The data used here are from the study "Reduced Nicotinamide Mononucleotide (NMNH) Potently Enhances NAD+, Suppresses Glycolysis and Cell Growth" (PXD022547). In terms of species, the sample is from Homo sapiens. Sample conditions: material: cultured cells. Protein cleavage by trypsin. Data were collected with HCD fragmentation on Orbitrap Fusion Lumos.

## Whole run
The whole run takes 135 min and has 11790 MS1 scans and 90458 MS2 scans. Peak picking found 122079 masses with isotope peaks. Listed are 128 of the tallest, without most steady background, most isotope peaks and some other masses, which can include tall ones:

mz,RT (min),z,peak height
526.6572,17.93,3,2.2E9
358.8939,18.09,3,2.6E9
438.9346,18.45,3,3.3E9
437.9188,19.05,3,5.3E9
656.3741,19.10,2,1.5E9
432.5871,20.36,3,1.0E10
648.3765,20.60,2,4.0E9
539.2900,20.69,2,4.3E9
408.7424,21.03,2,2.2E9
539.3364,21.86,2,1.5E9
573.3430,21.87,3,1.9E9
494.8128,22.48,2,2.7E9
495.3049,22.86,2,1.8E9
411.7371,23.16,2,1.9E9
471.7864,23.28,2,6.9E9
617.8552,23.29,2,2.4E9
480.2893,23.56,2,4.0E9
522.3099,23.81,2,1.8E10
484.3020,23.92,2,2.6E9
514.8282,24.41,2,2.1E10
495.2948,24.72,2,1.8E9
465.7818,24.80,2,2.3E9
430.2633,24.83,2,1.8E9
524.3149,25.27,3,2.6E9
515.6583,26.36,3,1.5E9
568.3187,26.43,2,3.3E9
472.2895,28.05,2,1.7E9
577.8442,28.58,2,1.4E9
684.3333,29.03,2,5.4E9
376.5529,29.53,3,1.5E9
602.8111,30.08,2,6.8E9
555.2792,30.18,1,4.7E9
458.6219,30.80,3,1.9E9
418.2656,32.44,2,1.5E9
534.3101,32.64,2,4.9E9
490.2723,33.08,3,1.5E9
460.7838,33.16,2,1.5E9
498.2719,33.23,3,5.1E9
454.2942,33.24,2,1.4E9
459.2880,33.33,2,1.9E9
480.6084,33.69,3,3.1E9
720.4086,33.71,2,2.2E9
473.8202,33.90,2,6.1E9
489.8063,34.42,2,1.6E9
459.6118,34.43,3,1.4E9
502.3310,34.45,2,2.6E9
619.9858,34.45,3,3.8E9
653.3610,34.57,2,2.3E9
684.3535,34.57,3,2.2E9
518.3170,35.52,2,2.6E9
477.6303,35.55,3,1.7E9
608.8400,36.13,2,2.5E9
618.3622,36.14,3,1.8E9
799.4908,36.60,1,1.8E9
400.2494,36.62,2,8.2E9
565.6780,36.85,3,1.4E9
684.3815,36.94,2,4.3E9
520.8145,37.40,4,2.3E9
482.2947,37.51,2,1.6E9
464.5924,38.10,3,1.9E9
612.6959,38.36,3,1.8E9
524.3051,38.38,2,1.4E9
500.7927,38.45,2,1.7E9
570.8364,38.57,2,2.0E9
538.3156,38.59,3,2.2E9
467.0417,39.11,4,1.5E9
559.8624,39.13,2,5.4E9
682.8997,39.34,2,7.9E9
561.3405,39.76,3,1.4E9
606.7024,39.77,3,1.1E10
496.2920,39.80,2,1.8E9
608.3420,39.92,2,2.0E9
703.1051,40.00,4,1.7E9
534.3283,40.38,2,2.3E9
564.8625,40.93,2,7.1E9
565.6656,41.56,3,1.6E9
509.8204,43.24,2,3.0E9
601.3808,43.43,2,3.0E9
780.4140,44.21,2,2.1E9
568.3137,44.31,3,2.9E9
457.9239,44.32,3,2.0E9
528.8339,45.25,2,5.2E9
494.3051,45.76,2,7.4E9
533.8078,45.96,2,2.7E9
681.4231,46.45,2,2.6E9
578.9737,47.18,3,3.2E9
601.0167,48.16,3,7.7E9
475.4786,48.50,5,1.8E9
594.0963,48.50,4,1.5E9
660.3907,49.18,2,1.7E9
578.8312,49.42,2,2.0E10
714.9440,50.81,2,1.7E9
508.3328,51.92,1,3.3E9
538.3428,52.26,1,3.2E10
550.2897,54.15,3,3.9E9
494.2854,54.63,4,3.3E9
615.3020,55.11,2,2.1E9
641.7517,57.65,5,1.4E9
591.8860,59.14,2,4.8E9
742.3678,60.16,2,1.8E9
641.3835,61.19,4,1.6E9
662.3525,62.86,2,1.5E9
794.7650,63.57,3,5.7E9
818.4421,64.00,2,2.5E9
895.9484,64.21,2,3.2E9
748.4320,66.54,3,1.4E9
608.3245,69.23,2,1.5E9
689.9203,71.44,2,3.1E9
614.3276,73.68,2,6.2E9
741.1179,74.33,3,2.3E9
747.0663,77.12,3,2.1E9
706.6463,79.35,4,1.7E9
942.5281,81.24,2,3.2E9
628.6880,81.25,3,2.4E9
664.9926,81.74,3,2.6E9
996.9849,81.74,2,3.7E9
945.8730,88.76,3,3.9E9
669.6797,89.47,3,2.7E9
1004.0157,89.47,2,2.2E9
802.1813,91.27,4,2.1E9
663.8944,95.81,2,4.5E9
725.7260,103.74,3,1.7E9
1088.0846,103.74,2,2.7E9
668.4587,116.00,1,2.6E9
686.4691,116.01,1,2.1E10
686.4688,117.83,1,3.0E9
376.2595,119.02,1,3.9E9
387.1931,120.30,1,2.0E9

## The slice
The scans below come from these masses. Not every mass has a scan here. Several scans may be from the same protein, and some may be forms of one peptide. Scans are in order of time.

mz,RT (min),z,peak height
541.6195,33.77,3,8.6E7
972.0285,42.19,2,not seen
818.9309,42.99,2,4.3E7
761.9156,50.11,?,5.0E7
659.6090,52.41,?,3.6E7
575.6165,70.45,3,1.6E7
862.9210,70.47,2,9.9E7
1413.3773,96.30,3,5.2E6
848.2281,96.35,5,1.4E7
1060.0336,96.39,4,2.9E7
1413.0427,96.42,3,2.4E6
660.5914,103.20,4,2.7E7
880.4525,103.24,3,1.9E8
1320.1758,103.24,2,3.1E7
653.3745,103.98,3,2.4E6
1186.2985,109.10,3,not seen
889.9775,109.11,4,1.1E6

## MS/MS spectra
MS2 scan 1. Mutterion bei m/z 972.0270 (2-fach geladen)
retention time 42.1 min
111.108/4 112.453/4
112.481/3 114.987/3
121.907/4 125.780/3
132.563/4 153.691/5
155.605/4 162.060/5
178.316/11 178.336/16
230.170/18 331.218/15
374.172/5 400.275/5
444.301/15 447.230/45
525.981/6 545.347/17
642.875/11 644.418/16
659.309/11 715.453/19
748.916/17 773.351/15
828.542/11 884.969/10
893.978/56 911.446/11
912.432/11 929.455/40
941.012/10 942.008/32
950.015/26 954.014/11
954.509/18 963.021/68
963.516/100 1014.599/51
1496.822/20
Putative peptide: [TMT6plex]-TITVALADGGRPDNTGR
Confidence: 99%
Other candidates: none
Source protein: Alanine--tRNA ligase, cytoplasmic (AARS1, P49588)
Explained peaks:
tag ion	230.170
b(1)	331.218
b(2)	444.301
y(4)	447.230
b(3)	545.347
b(11)^2	642.875
b(4)	644.418
y(6)	659.309
b(5)	715.453
b(13)^2	748.916
b(6)	828.542
b(16)^2	884.969
y(9)-H2O	911.446
y(9)-NH3	912.432
y(9)	929.455
precursor-H2O^2	963.021
precursor-NH3^2	963.516
b(8)	1014.599
b(13)	1496.822

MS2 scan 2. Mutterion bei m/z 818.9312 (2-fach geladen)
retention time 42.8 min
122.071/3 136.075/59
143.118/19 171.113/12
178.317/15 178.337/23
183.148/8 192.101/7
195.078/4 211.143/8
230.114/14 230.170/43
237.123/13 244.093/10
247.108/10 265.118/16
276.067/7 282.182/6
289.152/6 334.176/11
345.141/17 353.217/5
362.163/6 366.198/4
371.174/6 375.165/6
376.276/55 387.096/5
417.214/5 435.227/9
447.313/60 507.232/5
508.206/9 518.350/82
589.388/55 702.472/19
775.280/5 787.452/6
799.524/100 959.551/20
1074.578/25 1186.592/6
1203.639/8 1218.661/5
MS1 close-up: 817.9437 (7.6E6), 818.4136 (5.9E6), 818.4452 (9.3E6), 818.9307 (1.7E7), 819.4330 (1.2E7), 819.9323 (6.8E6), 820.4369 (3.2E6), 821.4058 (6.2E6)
Putative peptide: AVYTQDC[Carbamidomethyl]PLAAAK[TMT6plex]
Confidence: 99%
Other candidates: none
Source protein: Alanine--tRNA ligase, cytoplasmic (AARS1, P49588)
Explained peaks:
imm(Y)	136.075
a(2)	143.118
b(2)	171.113
internal PL-CO	183.148
internal PL	211.143
internal TQ	230.114
tag ion	230.170
internal YT-CO	237.123
internal QD	244.093
internal YT-H2O	247.108
internal YT	265.118
internal DC[Carbamidomethyl]	276.067
internal PLA	282.182
b(3)	334.176
internal TQD	345.141
internal PLAA	353.217
internal C[Carbamidomethyl]PL	371.174
y(1)	376.276
b(4)-H2O	417.214
b(4)	435.227
y(2)	447.313
internal YTQD	508.206
y(3)	518.350
y(4)	589.388
y(5)	702.472
y(6)	799.524
y(7)	959.551
y(8)	1074.578

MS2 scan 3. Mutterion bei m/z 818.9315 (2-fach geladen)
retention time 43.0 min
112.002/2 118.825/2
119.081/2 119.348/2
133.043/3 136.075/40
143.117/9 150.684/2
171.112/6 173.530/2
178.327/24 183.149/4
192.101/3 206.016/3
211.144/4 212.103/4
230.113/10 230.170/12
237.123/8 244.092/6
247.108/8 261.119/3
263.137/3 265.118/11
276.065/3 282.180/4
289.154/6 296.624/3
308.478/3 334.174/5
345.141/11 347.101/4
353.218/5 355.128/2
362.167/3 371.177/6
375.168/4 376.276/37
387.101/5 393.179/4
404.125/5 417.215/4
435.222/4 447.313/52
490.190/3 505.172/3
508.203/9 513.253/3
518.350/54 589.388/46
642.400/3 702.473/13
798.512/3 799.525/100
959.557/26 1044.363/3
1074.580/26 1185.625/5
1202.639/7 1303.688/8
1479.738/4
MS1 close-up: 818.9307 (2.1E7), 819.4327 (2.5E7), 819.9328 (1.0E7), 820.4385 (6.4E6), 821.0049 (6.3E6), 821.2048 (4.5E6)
Same precursor as scan 2 and at about the same time. Recurring here: scan 2's y(1), y(2), y(3), y(4), y(5), y(6), y(7) and y(8).
Putative peptide: AVYTQDC[Carbamidomethyl]PLAAAK[TMT6plex]
Confidence: 99%
Other candidates: none
Source protein: Alanine--tRNA ligase, cytoplasmic (AARS1, P49588)
Explained peaks:
imm(C(cam))	133.043
imm(Y)	136.075
a(2)	143.117
b(2)	171.112
internal PL-CO	183.149
internal PL	211.144
internal TQ-H2O	212.103
internal TQ	230.113
tag ion	230.170
internal YT-CO	237.123
internal QD	244.092
internal YT-H2O	247.108
internal VY	263.137
internal YT	265.118
internal DC[Carbamidomethyl]	276.065
internal PLA	282.180
b(3)	334.174
internal TQD	345.141
internal PLAA	353.218
internal C[Carbamidomethyl]PL	371.177
internal YTQ-H2O	375.168
y(1)	376.276
internal YTQ	393.179
internal QDC[Carbamidomethyl]	404.125
b(4)-H2O	417.215
b(4)	435.222
y(2)	447.313
internal TQDC[Carbamidomethyl]	505.172
internal YTQD	508.203
y(3)	518.350
y(4)	589.388
y(5)	702.473
y(6)	799.525
y(7)	959.557
y(8)	1074.580
y(9)-NH3	1185.625
y(9)	1202.639
y(10)	1303.688

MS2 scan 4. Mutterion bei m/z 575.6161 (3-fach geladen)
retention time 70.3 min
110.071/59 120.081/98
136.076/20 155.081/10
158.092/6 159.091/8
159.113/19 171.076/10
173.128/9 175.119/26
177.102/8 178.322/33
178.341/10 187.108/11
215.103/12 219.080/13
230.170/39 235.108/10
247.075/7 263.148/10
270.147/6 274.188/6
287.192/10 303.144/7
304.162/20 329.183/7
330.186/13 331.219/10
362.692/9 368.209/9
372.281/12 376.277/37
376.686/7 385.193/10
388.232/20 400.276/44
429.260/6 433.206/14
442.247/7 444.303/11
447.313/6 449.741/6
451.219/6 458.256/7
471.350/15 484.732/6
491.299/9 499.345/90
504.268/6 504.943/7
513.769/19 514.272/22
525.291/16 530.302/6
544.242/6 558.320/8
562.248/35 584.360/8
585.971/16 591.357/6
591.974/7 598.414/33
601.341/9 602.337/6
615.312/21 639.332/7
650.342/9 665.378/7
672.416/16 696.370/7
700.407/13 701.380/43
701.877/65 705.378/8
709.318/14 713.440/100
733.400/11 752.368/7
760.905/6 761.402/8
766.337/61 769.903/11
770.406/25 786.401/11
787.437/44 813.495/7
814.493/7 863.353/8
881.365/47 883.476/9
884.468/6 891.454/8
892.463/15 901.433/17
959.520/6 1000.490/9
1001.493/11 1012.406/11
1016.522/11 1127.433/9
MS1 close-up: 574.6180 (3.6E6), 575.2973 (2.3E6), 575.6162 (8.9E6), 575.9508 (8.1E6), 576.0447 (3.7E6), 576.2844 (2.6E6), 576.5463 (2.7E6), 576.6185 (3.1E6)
Putative peptide: [TMT6plex]-GLVVDMDGFEEER
Confidence: 99%
Other candidates: none
Source protein: Alanine--tRNA ligase, cytoplasmic (AARS1, P49588)
Explained peaks:
imm(F)	120.081
y(1)-NH3	158.092
y(1)	175.119
tag ion	230.170
b(1)	287.192
y(2)	304.162
a(2)	372.281
b(2)	400.276
y(3)	433.206
a(3)	471.350
b(3)	499.345
y(4)-H2O	544.242
y(4)	562.248
b(4)	598.414
y(5)	709.318
b(5)	713.440
y(6)	766.337
y(7)-H2O	863.353
y(7)	881.365
y(8)	1012.406
b(8)	1016.522
y(9)	1127.433

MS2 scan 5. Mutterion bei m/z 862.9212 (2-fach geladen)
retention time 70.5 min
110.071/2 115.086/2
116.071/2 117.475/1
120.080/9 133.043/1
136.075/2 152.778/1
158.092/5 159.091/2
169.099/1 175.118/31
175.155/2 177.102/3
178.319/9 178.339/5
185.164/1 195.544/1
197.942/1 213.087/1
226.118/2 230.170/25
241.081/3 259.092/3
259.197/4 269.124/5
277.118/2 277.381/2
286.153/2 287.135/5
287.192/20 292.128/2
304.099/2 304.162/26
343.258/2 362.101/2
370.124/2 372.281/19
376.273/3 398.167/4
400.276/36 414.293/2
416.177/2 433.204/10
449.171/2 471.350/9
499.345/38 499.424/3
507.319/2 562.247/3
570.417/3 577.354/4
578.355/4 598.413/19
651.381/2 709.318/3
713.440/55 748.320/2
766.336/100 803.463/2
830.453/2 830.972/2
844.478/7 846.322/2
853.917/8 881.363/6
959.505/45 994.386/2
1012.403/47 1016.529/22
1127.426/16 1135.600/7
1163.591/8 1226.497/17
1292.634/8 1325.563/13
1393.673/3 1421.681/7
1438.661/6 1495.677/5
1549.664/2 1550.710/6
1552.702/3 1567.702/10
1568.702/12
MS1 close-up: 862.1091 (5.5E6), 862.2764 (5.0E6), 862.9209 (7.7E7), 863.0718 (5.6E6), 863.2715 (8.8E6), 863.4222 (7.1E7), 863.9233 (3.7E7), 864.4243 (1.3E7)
Same neutral mass as scan 4, in a different charge state and at about the same time. Shared peaks include that scan's y(2), y(3), y(4), y(5), y(6), y(7), y(8) and y(9).
Putative peptide: [TMT6plex]-GLVVDMDGFEEER
Confidence: 99%
Other candidates: none
Source protein: Alanine--tRNA ligase, cytoplasmic (AARS1, P49588)
Explained peaks:
imm(F)	120.080
y(1)-NH3	158.092
y(1)	175.118
tag ion	230.170
internal EE-H2O	241.081
internal EE	259.092
a(1)	259.197
internal FE	277.118
y(2)-H2O	286.153
y(2)-NH3	287.135
b(1)	287.192
y(2)	304.162
internal DMD	362.101
a(2)	372.281
b(2)	400.276
y(3)-NH3	416.177
y(3)	433.204
a(3)	471.350
b(3)	499.345
y(4)	562.247
a(4)	570.417
b(4)	598.413
y(5)	709.318
b(5)	713.440
y(6)-H2O	748.320
y(6)	766.336
b(6)	844.478
precursor-H2O^2	853.917
y(7)	881.363
b(7)	959.505
y(8)-H2O	994.386
y(8)	1012.403
b(8)	1016.529
y(9)	1127.426
a(9)	1135.600
b(9)	1163.591
y(10)	1226.497
b(10)	1292.634
y(11)	1325.563
b(11)	1421.681
y(12)	1438.661
b(12)	1550.710

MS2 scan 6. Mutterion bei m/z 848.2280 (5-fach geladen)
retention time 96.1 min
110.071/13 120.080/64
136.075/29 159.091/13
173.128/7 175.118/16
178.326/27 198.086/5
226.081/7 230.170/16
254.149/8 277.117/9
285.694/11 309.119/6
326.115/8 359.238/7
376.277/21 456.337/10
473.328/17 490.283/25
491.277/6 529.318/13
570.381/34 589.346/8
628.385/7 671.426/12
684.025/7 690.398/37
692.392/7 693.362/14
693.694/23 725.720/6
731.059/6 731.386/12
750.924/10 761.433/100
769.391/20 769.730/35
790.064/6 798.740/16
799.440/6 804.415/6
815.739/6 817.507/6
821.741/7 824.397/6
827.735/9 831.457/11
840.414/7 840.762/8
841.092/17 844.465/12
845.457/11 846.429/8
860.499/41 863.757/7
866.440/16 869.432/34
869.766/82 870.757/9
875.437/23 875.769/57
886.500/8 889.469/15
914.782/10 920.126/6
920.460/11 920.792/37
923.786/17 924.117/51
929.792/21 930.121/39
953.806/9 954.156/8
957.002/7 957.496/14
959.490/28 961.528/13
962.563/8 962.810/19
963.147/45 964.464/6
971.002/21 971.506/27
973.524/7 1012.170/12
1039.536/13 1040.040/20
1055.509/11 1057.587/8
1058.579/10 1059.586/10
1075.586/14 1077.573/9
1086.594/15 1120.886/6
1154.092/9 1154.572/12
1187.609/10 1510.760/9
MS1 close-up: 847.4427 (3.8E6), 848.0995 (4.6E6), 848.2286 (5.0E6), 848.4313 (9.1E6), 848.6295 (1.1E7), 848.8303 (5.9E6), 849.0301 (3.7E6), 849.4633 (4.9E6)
Putative peptide: [TMT6plex]-GLEVTDDSPK[TMT6plex]YNYHLDSSGSYVFENTVATVMALR
Confidence: 99%
Other candidates: none
Source protein: Alanine--tRNA ligase, cytoplasmic (AARS1, P49588)
Explained peaks:
imm(H)	110.071
imm(F)	120.080
imm(Y)	136.075
y(1)	175.118
tag ion	230.170
y(3)	359.238
y(4)	490.283
b(3)	529.318
y(5)	589.346
b(4)	628.385
y(6)	690.398
b(14)^3	693.362
b(14)^3 M+1	693.694
b(15)^3	731.059
b(10)^2	750.924
y(7)	761.433
b(16)^3	769.391
b(16)^3 M+1	769.730
b(6)	844.465
b(19)^3	846.429
y(8)	860.499
b(20)^3	875.437
b(20)^3 M+1	875.769
b(12)^2	889.469
b(21)^3	929.792
b(21)^3 M+1	930.121
b(7)	959.490
b(22)^3	962.810
b(22)^3 M+1	963.147
b(13)^2	971.002
b(13)^2 M+1	971.506
b(14)^2	1039.536
b(14)^2 M+1	1040.040
y(10)-H2O	1057.587
y(10)-NH3	1058.579
y(10)-NH3 M+1	1059.586
y(10)	1075.586
y(11)-NH3	1187.609

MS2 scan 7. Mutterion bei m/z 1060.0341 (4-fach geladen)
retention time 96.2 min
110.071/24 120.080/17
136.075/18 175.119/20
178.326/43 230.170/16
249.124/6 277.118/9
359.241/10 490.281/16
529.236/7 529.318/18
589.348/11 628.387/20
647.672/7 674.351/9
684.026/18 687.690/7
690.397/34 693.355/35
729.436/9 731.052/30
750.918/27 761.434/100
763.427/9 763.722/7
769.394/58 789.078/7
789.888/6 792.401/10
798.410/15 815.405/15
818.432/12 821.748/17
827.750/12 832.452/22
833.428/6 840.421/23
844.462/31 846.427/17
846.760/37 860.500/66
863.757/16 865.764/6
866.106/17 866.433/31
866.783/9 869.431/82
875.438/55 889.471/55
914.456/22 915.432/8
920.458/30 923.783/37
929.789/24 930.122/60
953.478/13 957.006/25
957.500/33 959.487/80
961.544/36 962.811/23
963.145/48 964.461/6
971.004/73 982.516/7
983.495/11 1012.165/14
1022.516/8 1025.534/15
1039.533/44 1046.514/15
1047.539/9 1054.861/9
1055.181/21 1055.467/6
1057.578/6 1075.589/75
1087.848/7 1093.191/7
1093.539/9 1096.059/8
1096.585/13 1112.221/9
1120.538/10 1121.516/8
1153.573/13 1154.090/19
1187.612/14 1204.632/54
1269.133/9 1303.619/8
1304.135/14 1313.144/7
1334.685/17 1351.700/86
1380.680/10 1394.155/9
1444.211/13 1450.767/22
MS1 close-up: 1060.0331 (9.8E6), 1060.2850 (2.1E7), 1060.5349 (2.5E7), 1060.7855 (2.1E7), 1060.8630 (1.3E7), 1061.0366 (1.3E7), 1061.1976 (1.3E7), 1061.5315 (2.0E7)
The same neutral mass as scan 6, at another charge and at about the same time. Recurring here: that scan's y(1), y(3), y(4), y(5), y(6), y(7), y(8) and y(10).
Putative peptide: [TMT6plex]-GLEVTDDSPK[TMT6plex]YNYHLDSSGSYVFENTVATVMALR
Confidence: 99%
Other candidates: none
Source protein: Alanine--tRNA ligase, cytoplasmic (AARS1, P49588)
Explained peaks:
imm(H)	110.071
imm(F)	120.080
imm(Y)	136.075
y(1)	175.119
tag ion	230.170
internal FE-CO	249.124
internal FE	277.118
y(3)	359.241
y(4)	490.281
b(3)	529.318
y(5)	589.348
b(4)	628.387
y(6)	690.397
b(14)^3	693.355
b(5)	729.436
b(15)^3	731.052
b(10)^2	750.918
y(7)	761.434
b(16)^3	769.394
b(17)^3	798.410
b(11)^2	832.452
b(6)	844.462
b(19)^3	846.427
b(19)^3 M+1	846.760
y(8)	860.500
b(20)^3	875.438
b(12)^2	889.471
y(17)-NH3^2	914.456
b(21)^3	929.789
b(21)^3 M+1	930.122
b(7)	959.487
y(9)	961.544
b(22)^3	962.811
b(22)^3 M+1	963.145
b(13)^2	971.004
b(14)^2	1039.533
b(8)	1046.514
b(24)^3	1054.861
y(10)-H2O	1057.578
y(10)	1075.589
y(27)^3	1093.539
y(11)-NH3	1187.612
y(11)	1204.632
b(19)^2	1269.133
b(20)-NH3^2	1304.135
y(12)-NH3	1334.685
y(12)	1351.700
y(13)	1450.767

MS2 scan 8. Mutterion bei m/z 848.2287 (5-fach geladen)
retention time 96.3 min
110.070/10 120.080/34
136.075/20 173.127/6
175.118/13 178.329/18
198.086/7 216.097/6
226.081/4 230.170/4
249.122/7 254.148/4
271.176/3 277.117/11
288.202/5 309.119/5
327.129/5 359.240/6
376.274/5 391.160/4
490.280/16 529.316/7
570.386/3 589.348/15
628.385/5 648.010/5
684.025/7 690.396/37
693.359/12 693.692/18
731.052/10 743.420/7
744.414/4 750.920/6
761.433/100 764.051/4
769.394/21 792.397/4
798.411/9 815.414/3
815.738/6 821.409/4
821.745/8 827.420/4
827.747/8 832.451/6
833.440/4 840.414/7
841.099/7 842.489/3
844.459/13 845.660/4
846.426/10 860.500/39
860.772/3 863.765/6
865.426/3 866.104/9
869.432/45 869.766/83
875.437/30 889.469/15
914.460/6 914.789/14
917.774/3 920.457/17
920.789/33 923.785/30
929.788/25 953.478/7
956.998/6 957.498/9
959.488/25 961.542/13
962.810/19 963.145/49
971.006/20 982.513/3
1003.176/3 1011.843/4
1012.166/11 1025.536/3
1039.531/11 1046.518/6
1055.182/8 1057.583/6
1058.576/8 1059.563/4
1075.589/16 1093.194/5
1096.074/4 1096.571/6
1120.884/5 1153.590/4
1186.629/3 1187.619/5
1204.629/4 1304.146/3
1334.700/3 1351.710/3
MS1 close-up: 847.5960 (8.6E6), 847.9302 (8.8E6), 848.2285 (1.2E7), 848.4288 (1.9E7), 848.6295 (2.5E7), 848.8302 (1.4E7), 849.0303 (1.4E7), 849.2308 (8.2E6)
The same neutral mass as scan 7, in a different charge state and at about the same time. The peaks in common include that scan's y(5), y(6), y(7), y(8), y(9), y(10), y(11) and y(12).
Putative peptide: [TMT6plex]-GLEVTDDSPK[TMT6plex]YNYHLDSSGSYVFENTVATVMALR
Confidence: 99%
Other candidates: none
Source protein: Alanine--tRNA ligase, cytoplasmic (AARS1, P49588)
Explained peaks:
imm(H)	110.070
imm(F)	120.080
imm(Y)	136.075
y(1)	175.118
internal NT-H2O	198.086
internal NT	216.097
tag ion	230.170
internal FE-CO	249.122
y(2)-NH3	271.176
internal FE	277.117
y(2)	288.202
y(3)	359.240
internal FEN	391.160
y(4)	490.280
b(3)	529.316
y(5)	589.348
b(4)	628.385
y(6)	690.396
b(14)^3	693.359
b(14)^3 M+1	693.692
b(15)^3	731.052
y(7)-H2O	743.420
y(7)-NH3	744.414
b(10)^2	750.920
y(7)	761.433
b(16)^3	769.394
b(17)^3	798.411
b(18)^3	827.420
b(18)^3 M+1	827.747
b(11)^2	832.451
y(8)-H2O	842.489
b(6)	844.459
b(19)^3	846.426
y(8)	860.500
b(20)^3	875.437
b(12)^2	889.469
y(17)-NH3^2	914.460
b(21)^3	929.788
b(7)	959.488
y(9)	961.542
b(22)^3	962.810
b(22)^3 M+1	963.145
b(13)^2	971.006
b(23)^3	1011.843
b(14)^2	1039.531
b(8)	1046.518
y(10)-H2O	1057.583
y(10)-NH3	1058.576
y(10)	1075.589
b(15)^2	1096.074
b(15)^2 M+1	1096.571
b(16)^2	1153.590
y(11)-H2O	1186.629
y(11)-NH3	1187.619
y(11)	1204.629
b(20)-NH3^2	1304.146
y(12)	1351.710

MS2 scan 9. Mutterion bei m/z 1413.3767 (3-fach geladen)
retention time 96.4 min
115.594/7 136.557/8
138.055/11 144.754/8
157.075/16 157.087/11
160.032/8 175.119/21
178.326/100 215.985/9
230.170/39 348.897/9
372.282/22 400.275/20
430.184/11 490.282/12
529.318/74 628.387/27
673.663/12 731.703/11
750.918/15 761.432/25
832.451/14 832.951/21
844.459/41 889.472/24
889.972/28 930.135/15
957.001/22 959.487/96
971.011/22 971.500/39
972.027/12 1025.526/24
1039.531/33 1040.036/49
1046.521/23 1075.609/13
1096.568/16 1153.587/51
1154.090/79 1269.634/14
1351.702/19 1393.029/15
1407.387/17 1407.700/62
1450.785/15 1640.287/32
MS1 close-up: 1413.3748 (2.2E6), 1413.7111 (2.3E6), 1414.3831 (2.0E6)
Putative peptide: [TMT6plex]-GLEVTDDSPK[TMT6plex]YNYHLDSSGSYVFENTVATVMALR picked at isotope +1
Confidence: 98%
Other candidates: none
Source protein: Alanine--tRNA ligase, cytoplasmic (AARS1, P49588)
Explained peaks:
y(1)	175.119
tag ion	230.170
a(2)	372.282
b(2)	400.275
y(4)	490.282
b(3)	529.318
b(4)	628.387
b(10)^2	750.918
y(7)	761.432
b(11)^2	832.451
b(11)^2 M+1	832.951
b(6)	844.459
b(12)^2	889.472
b(12)^2 M+1	889.972
b(7)	959.487
b(13)^2	971.011
b(14)^2	1039.531
b(14)^2 M+1	1040.036
b(8)	1046.521
b(16)^2	1153.587
b(16)^2 M+1	1154.090
y(12)	1351.702

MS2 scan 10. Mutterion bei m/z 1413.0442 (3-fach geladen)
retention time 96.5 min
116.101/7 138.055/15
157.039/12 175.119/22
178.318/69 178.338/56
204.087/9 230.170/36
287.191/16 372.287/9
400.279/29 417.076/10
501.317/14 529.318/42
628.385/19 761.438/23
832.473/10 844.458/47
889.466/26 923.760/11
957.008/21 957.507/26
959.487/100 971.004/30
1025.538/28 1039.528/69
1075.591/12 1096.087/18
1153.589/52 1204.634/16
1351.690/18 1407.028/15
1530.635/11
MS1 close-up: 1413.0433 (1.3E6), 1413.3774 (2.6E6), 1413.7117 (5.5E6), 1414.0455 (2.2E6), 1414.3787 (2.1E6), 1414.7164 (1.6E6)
Same neutral mass as scan 7, in a different charge state and at about the same time. Shared peaks include that scan's b(12)^2, b(13)^2, b(14)^2, y(1), y(7), y(10), y(11) and y(12).
Putative peptide: [TMT6plex]-GLEVTDDSPK[TMT6plex]YNYHLDSSGSYVFENTVATVMALR
Confidence: 90%
Other candidates: none
Source protein: Alanine--tRNA ligase, cytoplasmic (AARS1, P49588)
Explained peaks:
y(1)	175.119
tag ion	230.170
b(1)	287.191
b(2)	400.279
a(3)	501.317
b(3)	529.318
b(4)	628.385
y(7)	761.438
b(6)	844.458
b(12)^2	889.466
b(7)	959.487
b(13)^2	971.004
b(14)^2	1039.528
y(10)	1075.591
b(15)^2	1096.087
b(16)^2	1153.589
y(11)	1204.634
y(12)	1351.690
precursor-H2O^3	1407.028

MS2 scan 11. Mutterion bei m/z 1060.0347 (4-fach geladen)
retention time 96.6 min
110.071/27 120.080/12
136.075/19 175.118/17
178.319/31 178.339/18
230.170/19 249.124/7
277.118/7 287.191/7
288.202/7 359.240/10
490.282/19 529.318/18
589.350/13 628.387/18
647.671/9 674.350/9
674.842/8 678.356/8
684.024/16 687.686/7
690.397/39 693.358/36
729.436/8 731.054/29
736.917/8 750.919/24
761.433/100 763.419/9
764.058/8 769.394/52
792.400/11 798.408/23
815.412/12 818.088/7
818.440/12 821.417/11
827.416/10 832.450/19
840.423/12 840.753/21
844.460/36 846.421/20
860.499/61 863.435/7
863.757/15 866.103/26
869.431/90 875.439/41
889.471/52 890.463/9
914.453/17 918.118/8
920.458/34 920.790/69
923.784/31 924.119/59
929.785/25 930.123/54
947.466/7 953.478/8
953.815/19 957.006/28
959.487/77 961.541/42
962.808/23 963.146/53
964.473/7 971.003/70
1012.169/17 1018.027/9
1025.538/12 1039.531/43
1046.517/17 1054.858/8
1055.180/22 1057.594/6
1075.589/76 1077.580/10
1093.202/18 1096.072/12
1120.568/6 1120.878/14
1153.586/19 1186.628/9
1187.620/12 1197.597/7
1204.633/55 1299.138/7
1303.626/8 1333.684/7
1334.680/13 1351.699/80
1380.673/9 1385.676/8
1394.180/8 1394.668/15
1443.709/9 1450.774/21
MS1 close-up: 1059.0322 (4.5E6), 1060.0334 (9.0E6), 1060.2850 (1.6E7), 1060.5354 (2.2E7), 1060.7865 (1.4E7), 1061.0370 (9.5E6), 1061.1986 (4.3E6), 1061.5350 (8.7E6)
Same neutral mass as scan 10, at another charge and at about the same time. Recurring here: that scan's b(14)^2, b(15)^2, b(16)^2, y(1), y(7), y(10), y(11) and y(12).
Putative peptide: [TMT6plex]-GLEVTDDSPK[TMT6plex]YNYHLDSSGSYVFENTVATVMALR
Confidence: 99%
Other candidates: none
Source protein: Alanine--tRNA ligase, cytoplasmic (AARS1, P49588)
Explained peaks:
imm(H)	110.071
imm(F)	120.080
imm(Y)	136.075
y(1)	175.118
tag ion	230.170
internal FE-CO	249.124
internal FE	277.118
b(1)	287.191
y(2)	288.202
y(3)	359.240
y(4)	490.282
b(3)	529.318
y(5)	589.350
b(4)	628.387
y(6)	690.397
b(14)^3	693.358
b(5)	729.436
b(15)^3	731.054
b(10)^2	750.919
y(7)	761.433
b(16)^3	769.394
b(17)^3	798.408
b(18)^3	827.416
b(11)^2	832.450
b(6)	844.460
b(19)^3	846.421
y(8)	860.499
b(20)^3	875.439
b(12)^2	889.471
y(17)-NH3^2	914.453
b(21)^3	929.785
b(21)^3 M+1	930.123
b(7)	959.487
y(9)	961.541
b(22)^3	962.808
b(22)^3 M+1	963.146
b(13)^2	971.003
b(14)^2	1039.531
b(8)	1046.517
b(24)^3	1054.858
y(10)	1075.589
b(15)^2	1096.072
b(16)^2	1153.586
y(11)-H2O	1186.628
y(11)-NH3	1187.620
y(11)	1204.633
b(20)-H2O^2	1303.626
y(12)-H2O	1333.684
y(12)-NH3	1334.680
y(12)	1351.699
b(21)-NH3^2	1385.676
b(21)^2	1394.180
b(22)^2	1443.709
y(13)	1450.774

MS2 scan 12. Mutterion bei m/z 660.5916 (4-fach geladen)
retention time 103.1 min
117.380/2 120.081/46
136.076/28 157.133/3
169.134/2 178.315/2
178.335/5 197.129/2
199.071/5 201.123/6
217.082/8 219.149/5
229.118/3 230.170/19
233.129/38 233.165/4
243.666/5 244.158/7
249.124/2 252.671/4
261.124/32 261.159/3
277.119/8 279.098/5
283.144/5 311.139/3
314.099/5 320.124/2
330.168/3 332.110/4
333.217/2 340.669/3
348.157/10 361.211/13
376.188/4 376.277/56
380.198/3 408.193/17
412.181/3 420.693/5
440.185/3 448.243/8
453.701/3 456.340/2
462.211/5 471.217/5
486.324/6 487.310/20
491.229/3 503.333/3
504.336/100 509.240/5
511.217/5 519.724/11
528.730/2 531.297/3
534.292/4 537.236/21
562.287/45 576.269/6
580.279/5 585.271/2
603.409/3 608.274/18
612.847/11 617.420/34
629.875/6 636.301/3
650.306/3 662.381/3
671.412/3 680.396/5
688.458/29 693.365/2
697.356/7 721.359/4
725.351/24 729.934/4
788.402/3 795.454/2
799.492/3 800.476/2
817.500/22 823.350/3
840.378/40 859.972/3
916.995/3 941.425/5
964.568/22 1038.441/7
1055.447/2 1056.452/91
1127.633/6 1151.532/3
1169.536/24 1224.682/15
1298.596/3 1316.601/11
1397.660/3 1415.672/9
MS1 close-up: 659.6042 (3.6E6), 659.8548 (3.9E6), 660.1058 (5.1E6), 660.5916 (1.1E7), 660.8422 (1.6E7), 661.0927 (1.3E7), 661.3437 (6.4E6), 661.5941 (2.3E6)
Putative peptide: [TMT6plex]-MSNYDTDLFVPYFEAIQK[TMT6plex]
Confidence: 99%
Other candidates: none
Source protein: Alanine--tRNA ligase, cytoplasmic (AARS1, P49588)
Explained peaks:
imm(F)	120.081
imm(Y)	136.076
internal VP-CO	169.134
internal VP	197.129
internal DT-H2O	199.071
internal DL-CO	201.123
internal DT	217.082
internal DL	229.118
tag ion	230.170
internal PY-CO	233.129
internal LF-CO	233.165
y(2)-NH3^2	244.158
internal FE-CO	249.124
y(2)^2	252.671
internal PY	261.124
internal LF	261.159
internal FE	277.119
internal YD	279.098
internal YF-CO	283.144
internal YF	311.139
internal DTD-H2O	314.099
internal TDL	330.168
internal DTD	332.110
a(1)	333.217
internal FEA	348.157
b(1)	361.211
internal DLF	376.188
y(1)	376.277
internal PYF	408.193
internal YFE	440.185
b(2)	448.243
y(2)-H2O	486.324
y(2)-NH3	487.310
y(2)	504.336
internal YFEA	511.217
a(3)	534.292
internal PYFE	537.236
b(3)	562.287
internal PYFEA	608.274
y(8)^2	612.847
y(3)	617.420
y(9)^2	662.381
y(4)	688.458
a(4)	697.356
internal PYFEAI	721.359
b(4)	725.351
y(5)-H2O	799.492
y(5)-NH3	800.476
y(5)	817.500
b(5)-NH3	823.350
b(5)	840.378
b(6)	941.425
y(6)	964.568
b(7)-H2O	1038.441
b(7)	1056.452
y(7)	1127.633
b(8)-H2O	1151.532
b(8)	1169.536
y(8)	1224.682
b(9)-H2O	1298.596
b(9)	1316.601
b(10)-H2O	1397.660
b(10)	1415.672

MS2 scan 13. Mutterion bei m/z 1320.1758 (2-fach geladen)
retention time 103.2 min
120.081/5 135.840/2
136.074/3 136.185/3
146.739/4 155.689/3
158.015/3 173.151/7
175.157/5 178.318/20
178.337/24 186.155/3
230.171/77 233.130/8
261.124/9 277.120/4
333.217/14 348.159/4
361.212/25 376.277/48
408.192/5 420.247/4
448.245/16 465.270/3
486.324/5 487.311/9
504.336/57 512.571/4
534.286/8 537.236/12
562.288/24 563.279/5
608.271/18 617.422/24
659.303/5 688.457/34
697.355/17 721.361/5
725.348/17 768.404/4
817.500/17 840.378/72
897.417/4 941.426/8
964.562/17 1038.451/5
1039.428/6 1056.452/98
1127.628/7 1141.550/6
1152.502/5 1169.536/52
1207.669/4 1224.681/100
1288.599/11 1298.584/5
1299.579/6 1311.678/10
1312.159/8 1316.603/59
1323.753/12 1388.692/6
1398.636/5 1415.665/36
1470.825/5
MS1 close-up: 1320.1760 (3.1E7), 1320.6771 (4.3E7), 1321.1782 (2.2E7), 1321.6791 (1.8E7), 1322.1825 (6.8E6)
Same neutral mass as scan 12, at another charge and at about the same time. Shared peaks include that scan's y(1), y(2), y(3), y(4), y(5), y(6), y(7) and y(8).
Putative peptide: [TMT6plex]-MSNYDTDLFVPYFEAIQK[TMT6plex]
Confidence: 99%
Other candidates: none
Source protein: Alanine--tRNA ligase, cytoplasmic (AARS1, P49588)
Explained peaks:
imm(F)	120.081
imm(Y)	136.074
tag ion	230.171
internal PY-CO	233.130
internal PY	261.124
internal FE	277.120
a(1)	333.217
internal FEA	348.159
b(1)	361.212
y(1)	376.277
internal PYF	408.192
a(2)	420.247
b(2)	448.245
y(2)-H2O	486.324
y(2)-NH3	487.311
y(2)	504.336
a(3)	534.286
internal PYFE	537.236
b(3)	562.288
internal PYFEA	608.271
y(3)	617.422
y(4)	688.457
a(4)	697.355
internal PYFEAI	721.361
b(4)	725.348
y(5)	817.500
b(5)	840.378
b(6)	941.426
y(6)	964.562
b(7)-H2O	1038.451
b(7)-NH3	1039.428
b(7)	1056.452
y(7)	1127.628
a(8)	1141.550
b(8)-NH3	1152.502
b(8)	1169.536
y(8)-NH3	1207.669
y(8)	1224.681
b(9)-H2O	1298.584
b(9)-NH3	1299.579
precursor-NH3^2	1311.678
b(9)	1316.603
y(9)	1323.753
b(10)-NH3	1398.636
b(10)	1415.665
y(10)	1470.825

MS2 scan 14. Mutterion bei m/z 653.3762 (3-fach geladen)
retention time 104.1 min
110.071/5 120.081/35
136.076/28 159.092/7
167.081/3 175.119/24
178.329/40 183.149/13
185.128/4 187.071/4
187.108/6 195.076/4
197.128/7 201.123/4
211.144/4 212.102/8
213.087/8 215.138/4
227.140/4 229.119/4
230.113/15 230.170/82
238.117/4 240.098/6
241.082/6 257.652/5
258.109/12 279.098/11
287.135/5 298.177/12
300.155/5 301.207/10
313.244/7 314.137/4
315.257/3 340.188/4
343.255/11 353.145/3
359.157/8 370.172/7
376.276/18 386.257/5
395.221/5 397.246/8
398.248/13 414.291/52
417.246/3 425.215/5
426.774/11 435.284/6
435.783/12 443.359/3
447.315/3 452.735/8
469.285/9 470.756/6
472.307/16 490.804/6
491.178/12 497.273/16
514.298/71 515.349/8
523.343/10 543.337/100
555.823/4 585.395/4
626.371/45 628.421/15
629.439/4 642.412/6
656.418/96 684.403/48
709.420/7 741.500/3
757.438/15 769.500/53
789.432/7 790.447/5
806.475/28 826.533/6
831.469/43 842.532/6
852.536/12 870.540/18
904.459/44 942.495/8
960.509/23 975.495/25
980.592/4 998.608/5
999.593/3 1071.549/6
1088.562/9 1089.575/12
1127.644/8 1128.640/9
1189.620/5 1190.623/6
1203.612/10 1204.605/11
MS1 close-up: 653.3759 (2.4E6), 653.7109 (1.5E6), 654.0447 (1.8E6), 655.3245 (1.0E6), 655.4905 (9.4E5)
Putative peptide: [TMT6plex]-ALELLTQEFGIPIER
Confidence: 99%
Other candidates: none
Source protein: Alanine--tRNA ligase, cytoplasmic (AARS1, P49588)
Explained peaks:
imm(F)	120.081
y(1)	175.119
internal IP-CO	183.149
internal LT-H2O	197.128
internal IP	211.144
internal TQ-H2O	212.102
internal LT	215.138
internal TQ	230.113
tag ion	230.170
internal QE-H2O	240.098
y(4)^2	257.652
internal QE	258.109
y(2)-NH3	287.135
b(1)	301.207
internal PIE	340.188
internal TQE	359.157
b(2)	414.291
y(3)	417.246
y(4)-NH3	497.273
y(4)	514.298
b(3)	543.337
a(4)	628.421
b(4)	656.418
y(6)	684.403
b(5)	769.500
y(7)	831.469
b(6)-H2O	852.536
b(6)	870.540
y(8)-H2O	942.495
y(8)	960.509
b(7)-H2O	980.592
b(7)	998.608
y(9)-NH3	1071.549
y(9)	1088.562
y(9) M+1	1089.575
b(8)	1127.644
b(8) M+1	1128.640
y(10)	1189.620
y(10) M+1	1190.623

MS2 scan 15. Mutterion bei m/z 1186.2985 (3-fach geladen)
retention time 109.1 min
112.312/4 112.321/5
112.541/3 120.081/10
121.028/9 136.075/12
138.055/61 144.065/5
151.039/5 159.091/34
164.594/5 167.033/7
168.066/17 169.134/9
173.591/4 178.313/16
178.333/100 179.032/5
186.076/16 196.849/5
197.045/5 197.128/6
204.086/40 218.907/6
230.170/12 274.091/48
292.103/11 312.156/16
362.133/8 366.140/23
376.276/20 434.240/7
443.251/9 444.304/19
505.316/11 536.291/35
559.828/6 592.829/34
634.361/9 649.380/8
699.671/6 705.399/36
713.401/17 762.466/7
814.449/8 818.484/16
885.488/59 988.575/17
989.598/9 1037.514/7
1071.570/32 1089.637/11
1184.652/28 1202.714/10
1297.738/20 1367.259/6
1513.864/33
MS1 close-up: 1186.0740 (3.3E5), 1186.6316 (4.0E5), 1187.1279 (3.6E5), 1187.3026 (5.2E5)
Putative peptide: [TMT6plex]-TIPGDTAWLLYDTYGFPVDLTGLIAEEK[TMT6plex]
Confidence: 99%
Other candidates: none
Source protein: Alanine--tRNA ligase, cytoplasmic (AARS1, P49588)
Explained peaks:
imm(F)	120.081
imm(Y)	136.075
imm(W)	159.091
internal PV-CO	169.134
internal PV	197.128
tag ion	230.170
internal PVD	312.156
y(1)	376.276
b(2)	444.304
y(2)	505.316
y(3)	634.361
y(4)	705.399
b(5)	713.401
b(6)	814.449
y(5)	818.484
b(7)	885.488
y(7)	988.575
b(8)	1071.570
y(8)	1089.637
b(9)	1184.652
y(9)	1202.714
b(10)	1297.738
y(12)	1513.864

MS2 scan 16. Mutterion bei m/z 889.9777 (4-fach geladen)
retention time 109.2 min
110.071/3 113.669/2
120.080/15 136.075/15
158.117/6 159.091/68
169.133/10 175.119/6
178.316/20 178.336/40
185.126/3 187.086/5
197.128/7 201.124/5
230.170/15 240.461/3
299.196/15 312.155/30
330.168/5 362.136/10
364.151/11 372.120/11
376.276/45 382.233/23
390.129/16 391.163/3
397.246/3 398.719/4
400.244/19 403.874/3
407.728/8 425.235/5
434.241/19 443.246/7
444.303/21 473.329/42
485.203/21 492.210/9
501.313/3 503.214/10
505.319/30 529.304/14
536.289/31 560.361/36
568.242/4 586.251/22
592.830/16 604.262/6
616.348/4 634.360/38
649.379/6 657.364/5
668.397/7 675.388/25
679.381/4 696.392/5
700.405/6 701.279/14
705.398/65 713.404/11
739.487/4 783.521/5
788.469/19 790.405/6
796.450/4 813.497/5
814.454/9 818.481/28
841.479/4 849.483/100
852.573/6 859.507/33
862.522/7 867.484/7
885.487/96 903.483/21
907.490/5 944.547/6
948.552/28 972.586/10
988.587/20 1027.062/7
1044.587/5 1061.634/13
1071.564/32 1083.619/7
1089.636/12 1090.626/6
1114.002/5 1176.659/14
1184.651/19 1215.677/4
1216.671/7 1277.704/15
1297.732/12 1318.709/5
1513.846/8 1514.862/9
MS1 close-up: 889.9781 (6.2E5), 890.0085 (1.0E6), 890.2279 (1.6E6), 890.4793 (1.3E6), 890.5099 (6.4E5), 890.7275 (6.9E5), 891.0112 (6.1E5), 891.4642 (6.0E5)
The same neutral mass as scan 15, at another charge and at about the same time. Recurring here: scan 15's b(10), y(1), y(2), y(3), y(4), y(5), y(7) and y(8).
Putative peptide: [TMT6plex]-TIPGDTAWLLYDTYGFPVDLTGLIAEEK[TMT6plex]
Confidence: 99%
Other candidates: none
Source protein: Alanine--tRNA ligase, cytoplasmic (AARS1, P49588)
Explained peaks:
imm(F)	120.080
imm(Y)	136.075
imm(W)	159.091
tag ion	230.170
internal PVD	312.155
internal DLT	330.168
y(1)	376.276
b(2)	444.303
y(2)	505.319
y(3)-H2O	616.348
y(3)	634.360
y(11)-NH3^2	700.405
y(4)	705.398
b(5)	713.404
b(6)	814.454
y(5)	818.481
b(7)-H2O	867.484
b(7)	885.487
y(7)	988.587
b(8)	1071.564
y(8)	1089.636
b(9)	1184.651
b(10)	1297.732

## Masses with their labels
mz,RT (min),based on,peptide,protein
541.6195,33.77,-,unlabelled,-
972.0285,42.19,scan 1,[TMT6plex]-TITVALADGGRPDNTGR,AARS1
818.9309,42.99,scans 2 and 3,AVYTQDC[Carbamidomethyl]PLAAAK[TMT6plex],AARS1
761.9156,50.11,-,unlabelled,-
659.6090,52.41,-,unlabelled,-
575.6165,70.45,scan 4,[TMT6plex]-GLVVDMDGFEEER,AARS1
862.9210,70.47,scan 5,[TMT6plex]-GLVVDMDGFEEER,AARS1
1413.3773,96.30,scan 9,[TMT6plex]-GLEVTDDSPK[TMT6plex]YNYHLDSSGSYVFENTVATVMALR picked at isotope +1,AARS1
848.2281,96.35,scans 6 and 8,[TMT6plex]-GLEVTDDSPK[TMT6plex]YNYHLDSSGSYVFENTVATVMALR,AARS1
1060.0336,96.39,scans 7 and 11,[TMT6plex]-GLEVTDDSPK[TMT6plex]YNYHLDSSGSYVFENTVATVMALR,AARS1
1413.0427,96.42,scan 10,[TMT6plex]-GLEVTDDSPK[TMT6plex]YNYHLDSSGSYVFENTVATVMALR,AARS1
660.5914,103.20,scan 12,[TMT6plex]-MSNYDTDLFVPYFEAIQK[TMT6plex],AARS1
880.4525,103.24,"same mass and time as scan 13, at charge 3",[TMT6plex]-MSNYDTDLFVPYFEAIQK[TMT6plex],AARS1
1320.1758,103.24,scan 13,[TMT6plex]-MSNYDTDLFVPYFEAIQK[TMT6plex],AARS1
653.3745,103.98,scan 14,[TMT6plex]-ALELLTQEFGIPIER,AARS1
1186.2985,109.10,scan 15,[TMT6plex]-TIPGDTAWLLYDTYGFPVDLTGLIAEEK[TMT6plex],AARS1
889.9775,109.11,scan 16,[TMT6plex]-TIPGDTAWLLYDTYGFPVDLTGLIAEEK[TMT6plex],AARS1

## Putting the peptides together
- Scans 1, 2, 3, 4, 5, 6, 7, 8, 9, 10, 11, 12, 13, 14, 15 and 16: 7 peptides of Alanine--tRNA ligase, cytoplasmic (AARS1, P49588). These scans cover residues 118-132, 255-272, 304-320, 405-445, 477-510 and 665-677 of its 968 residues.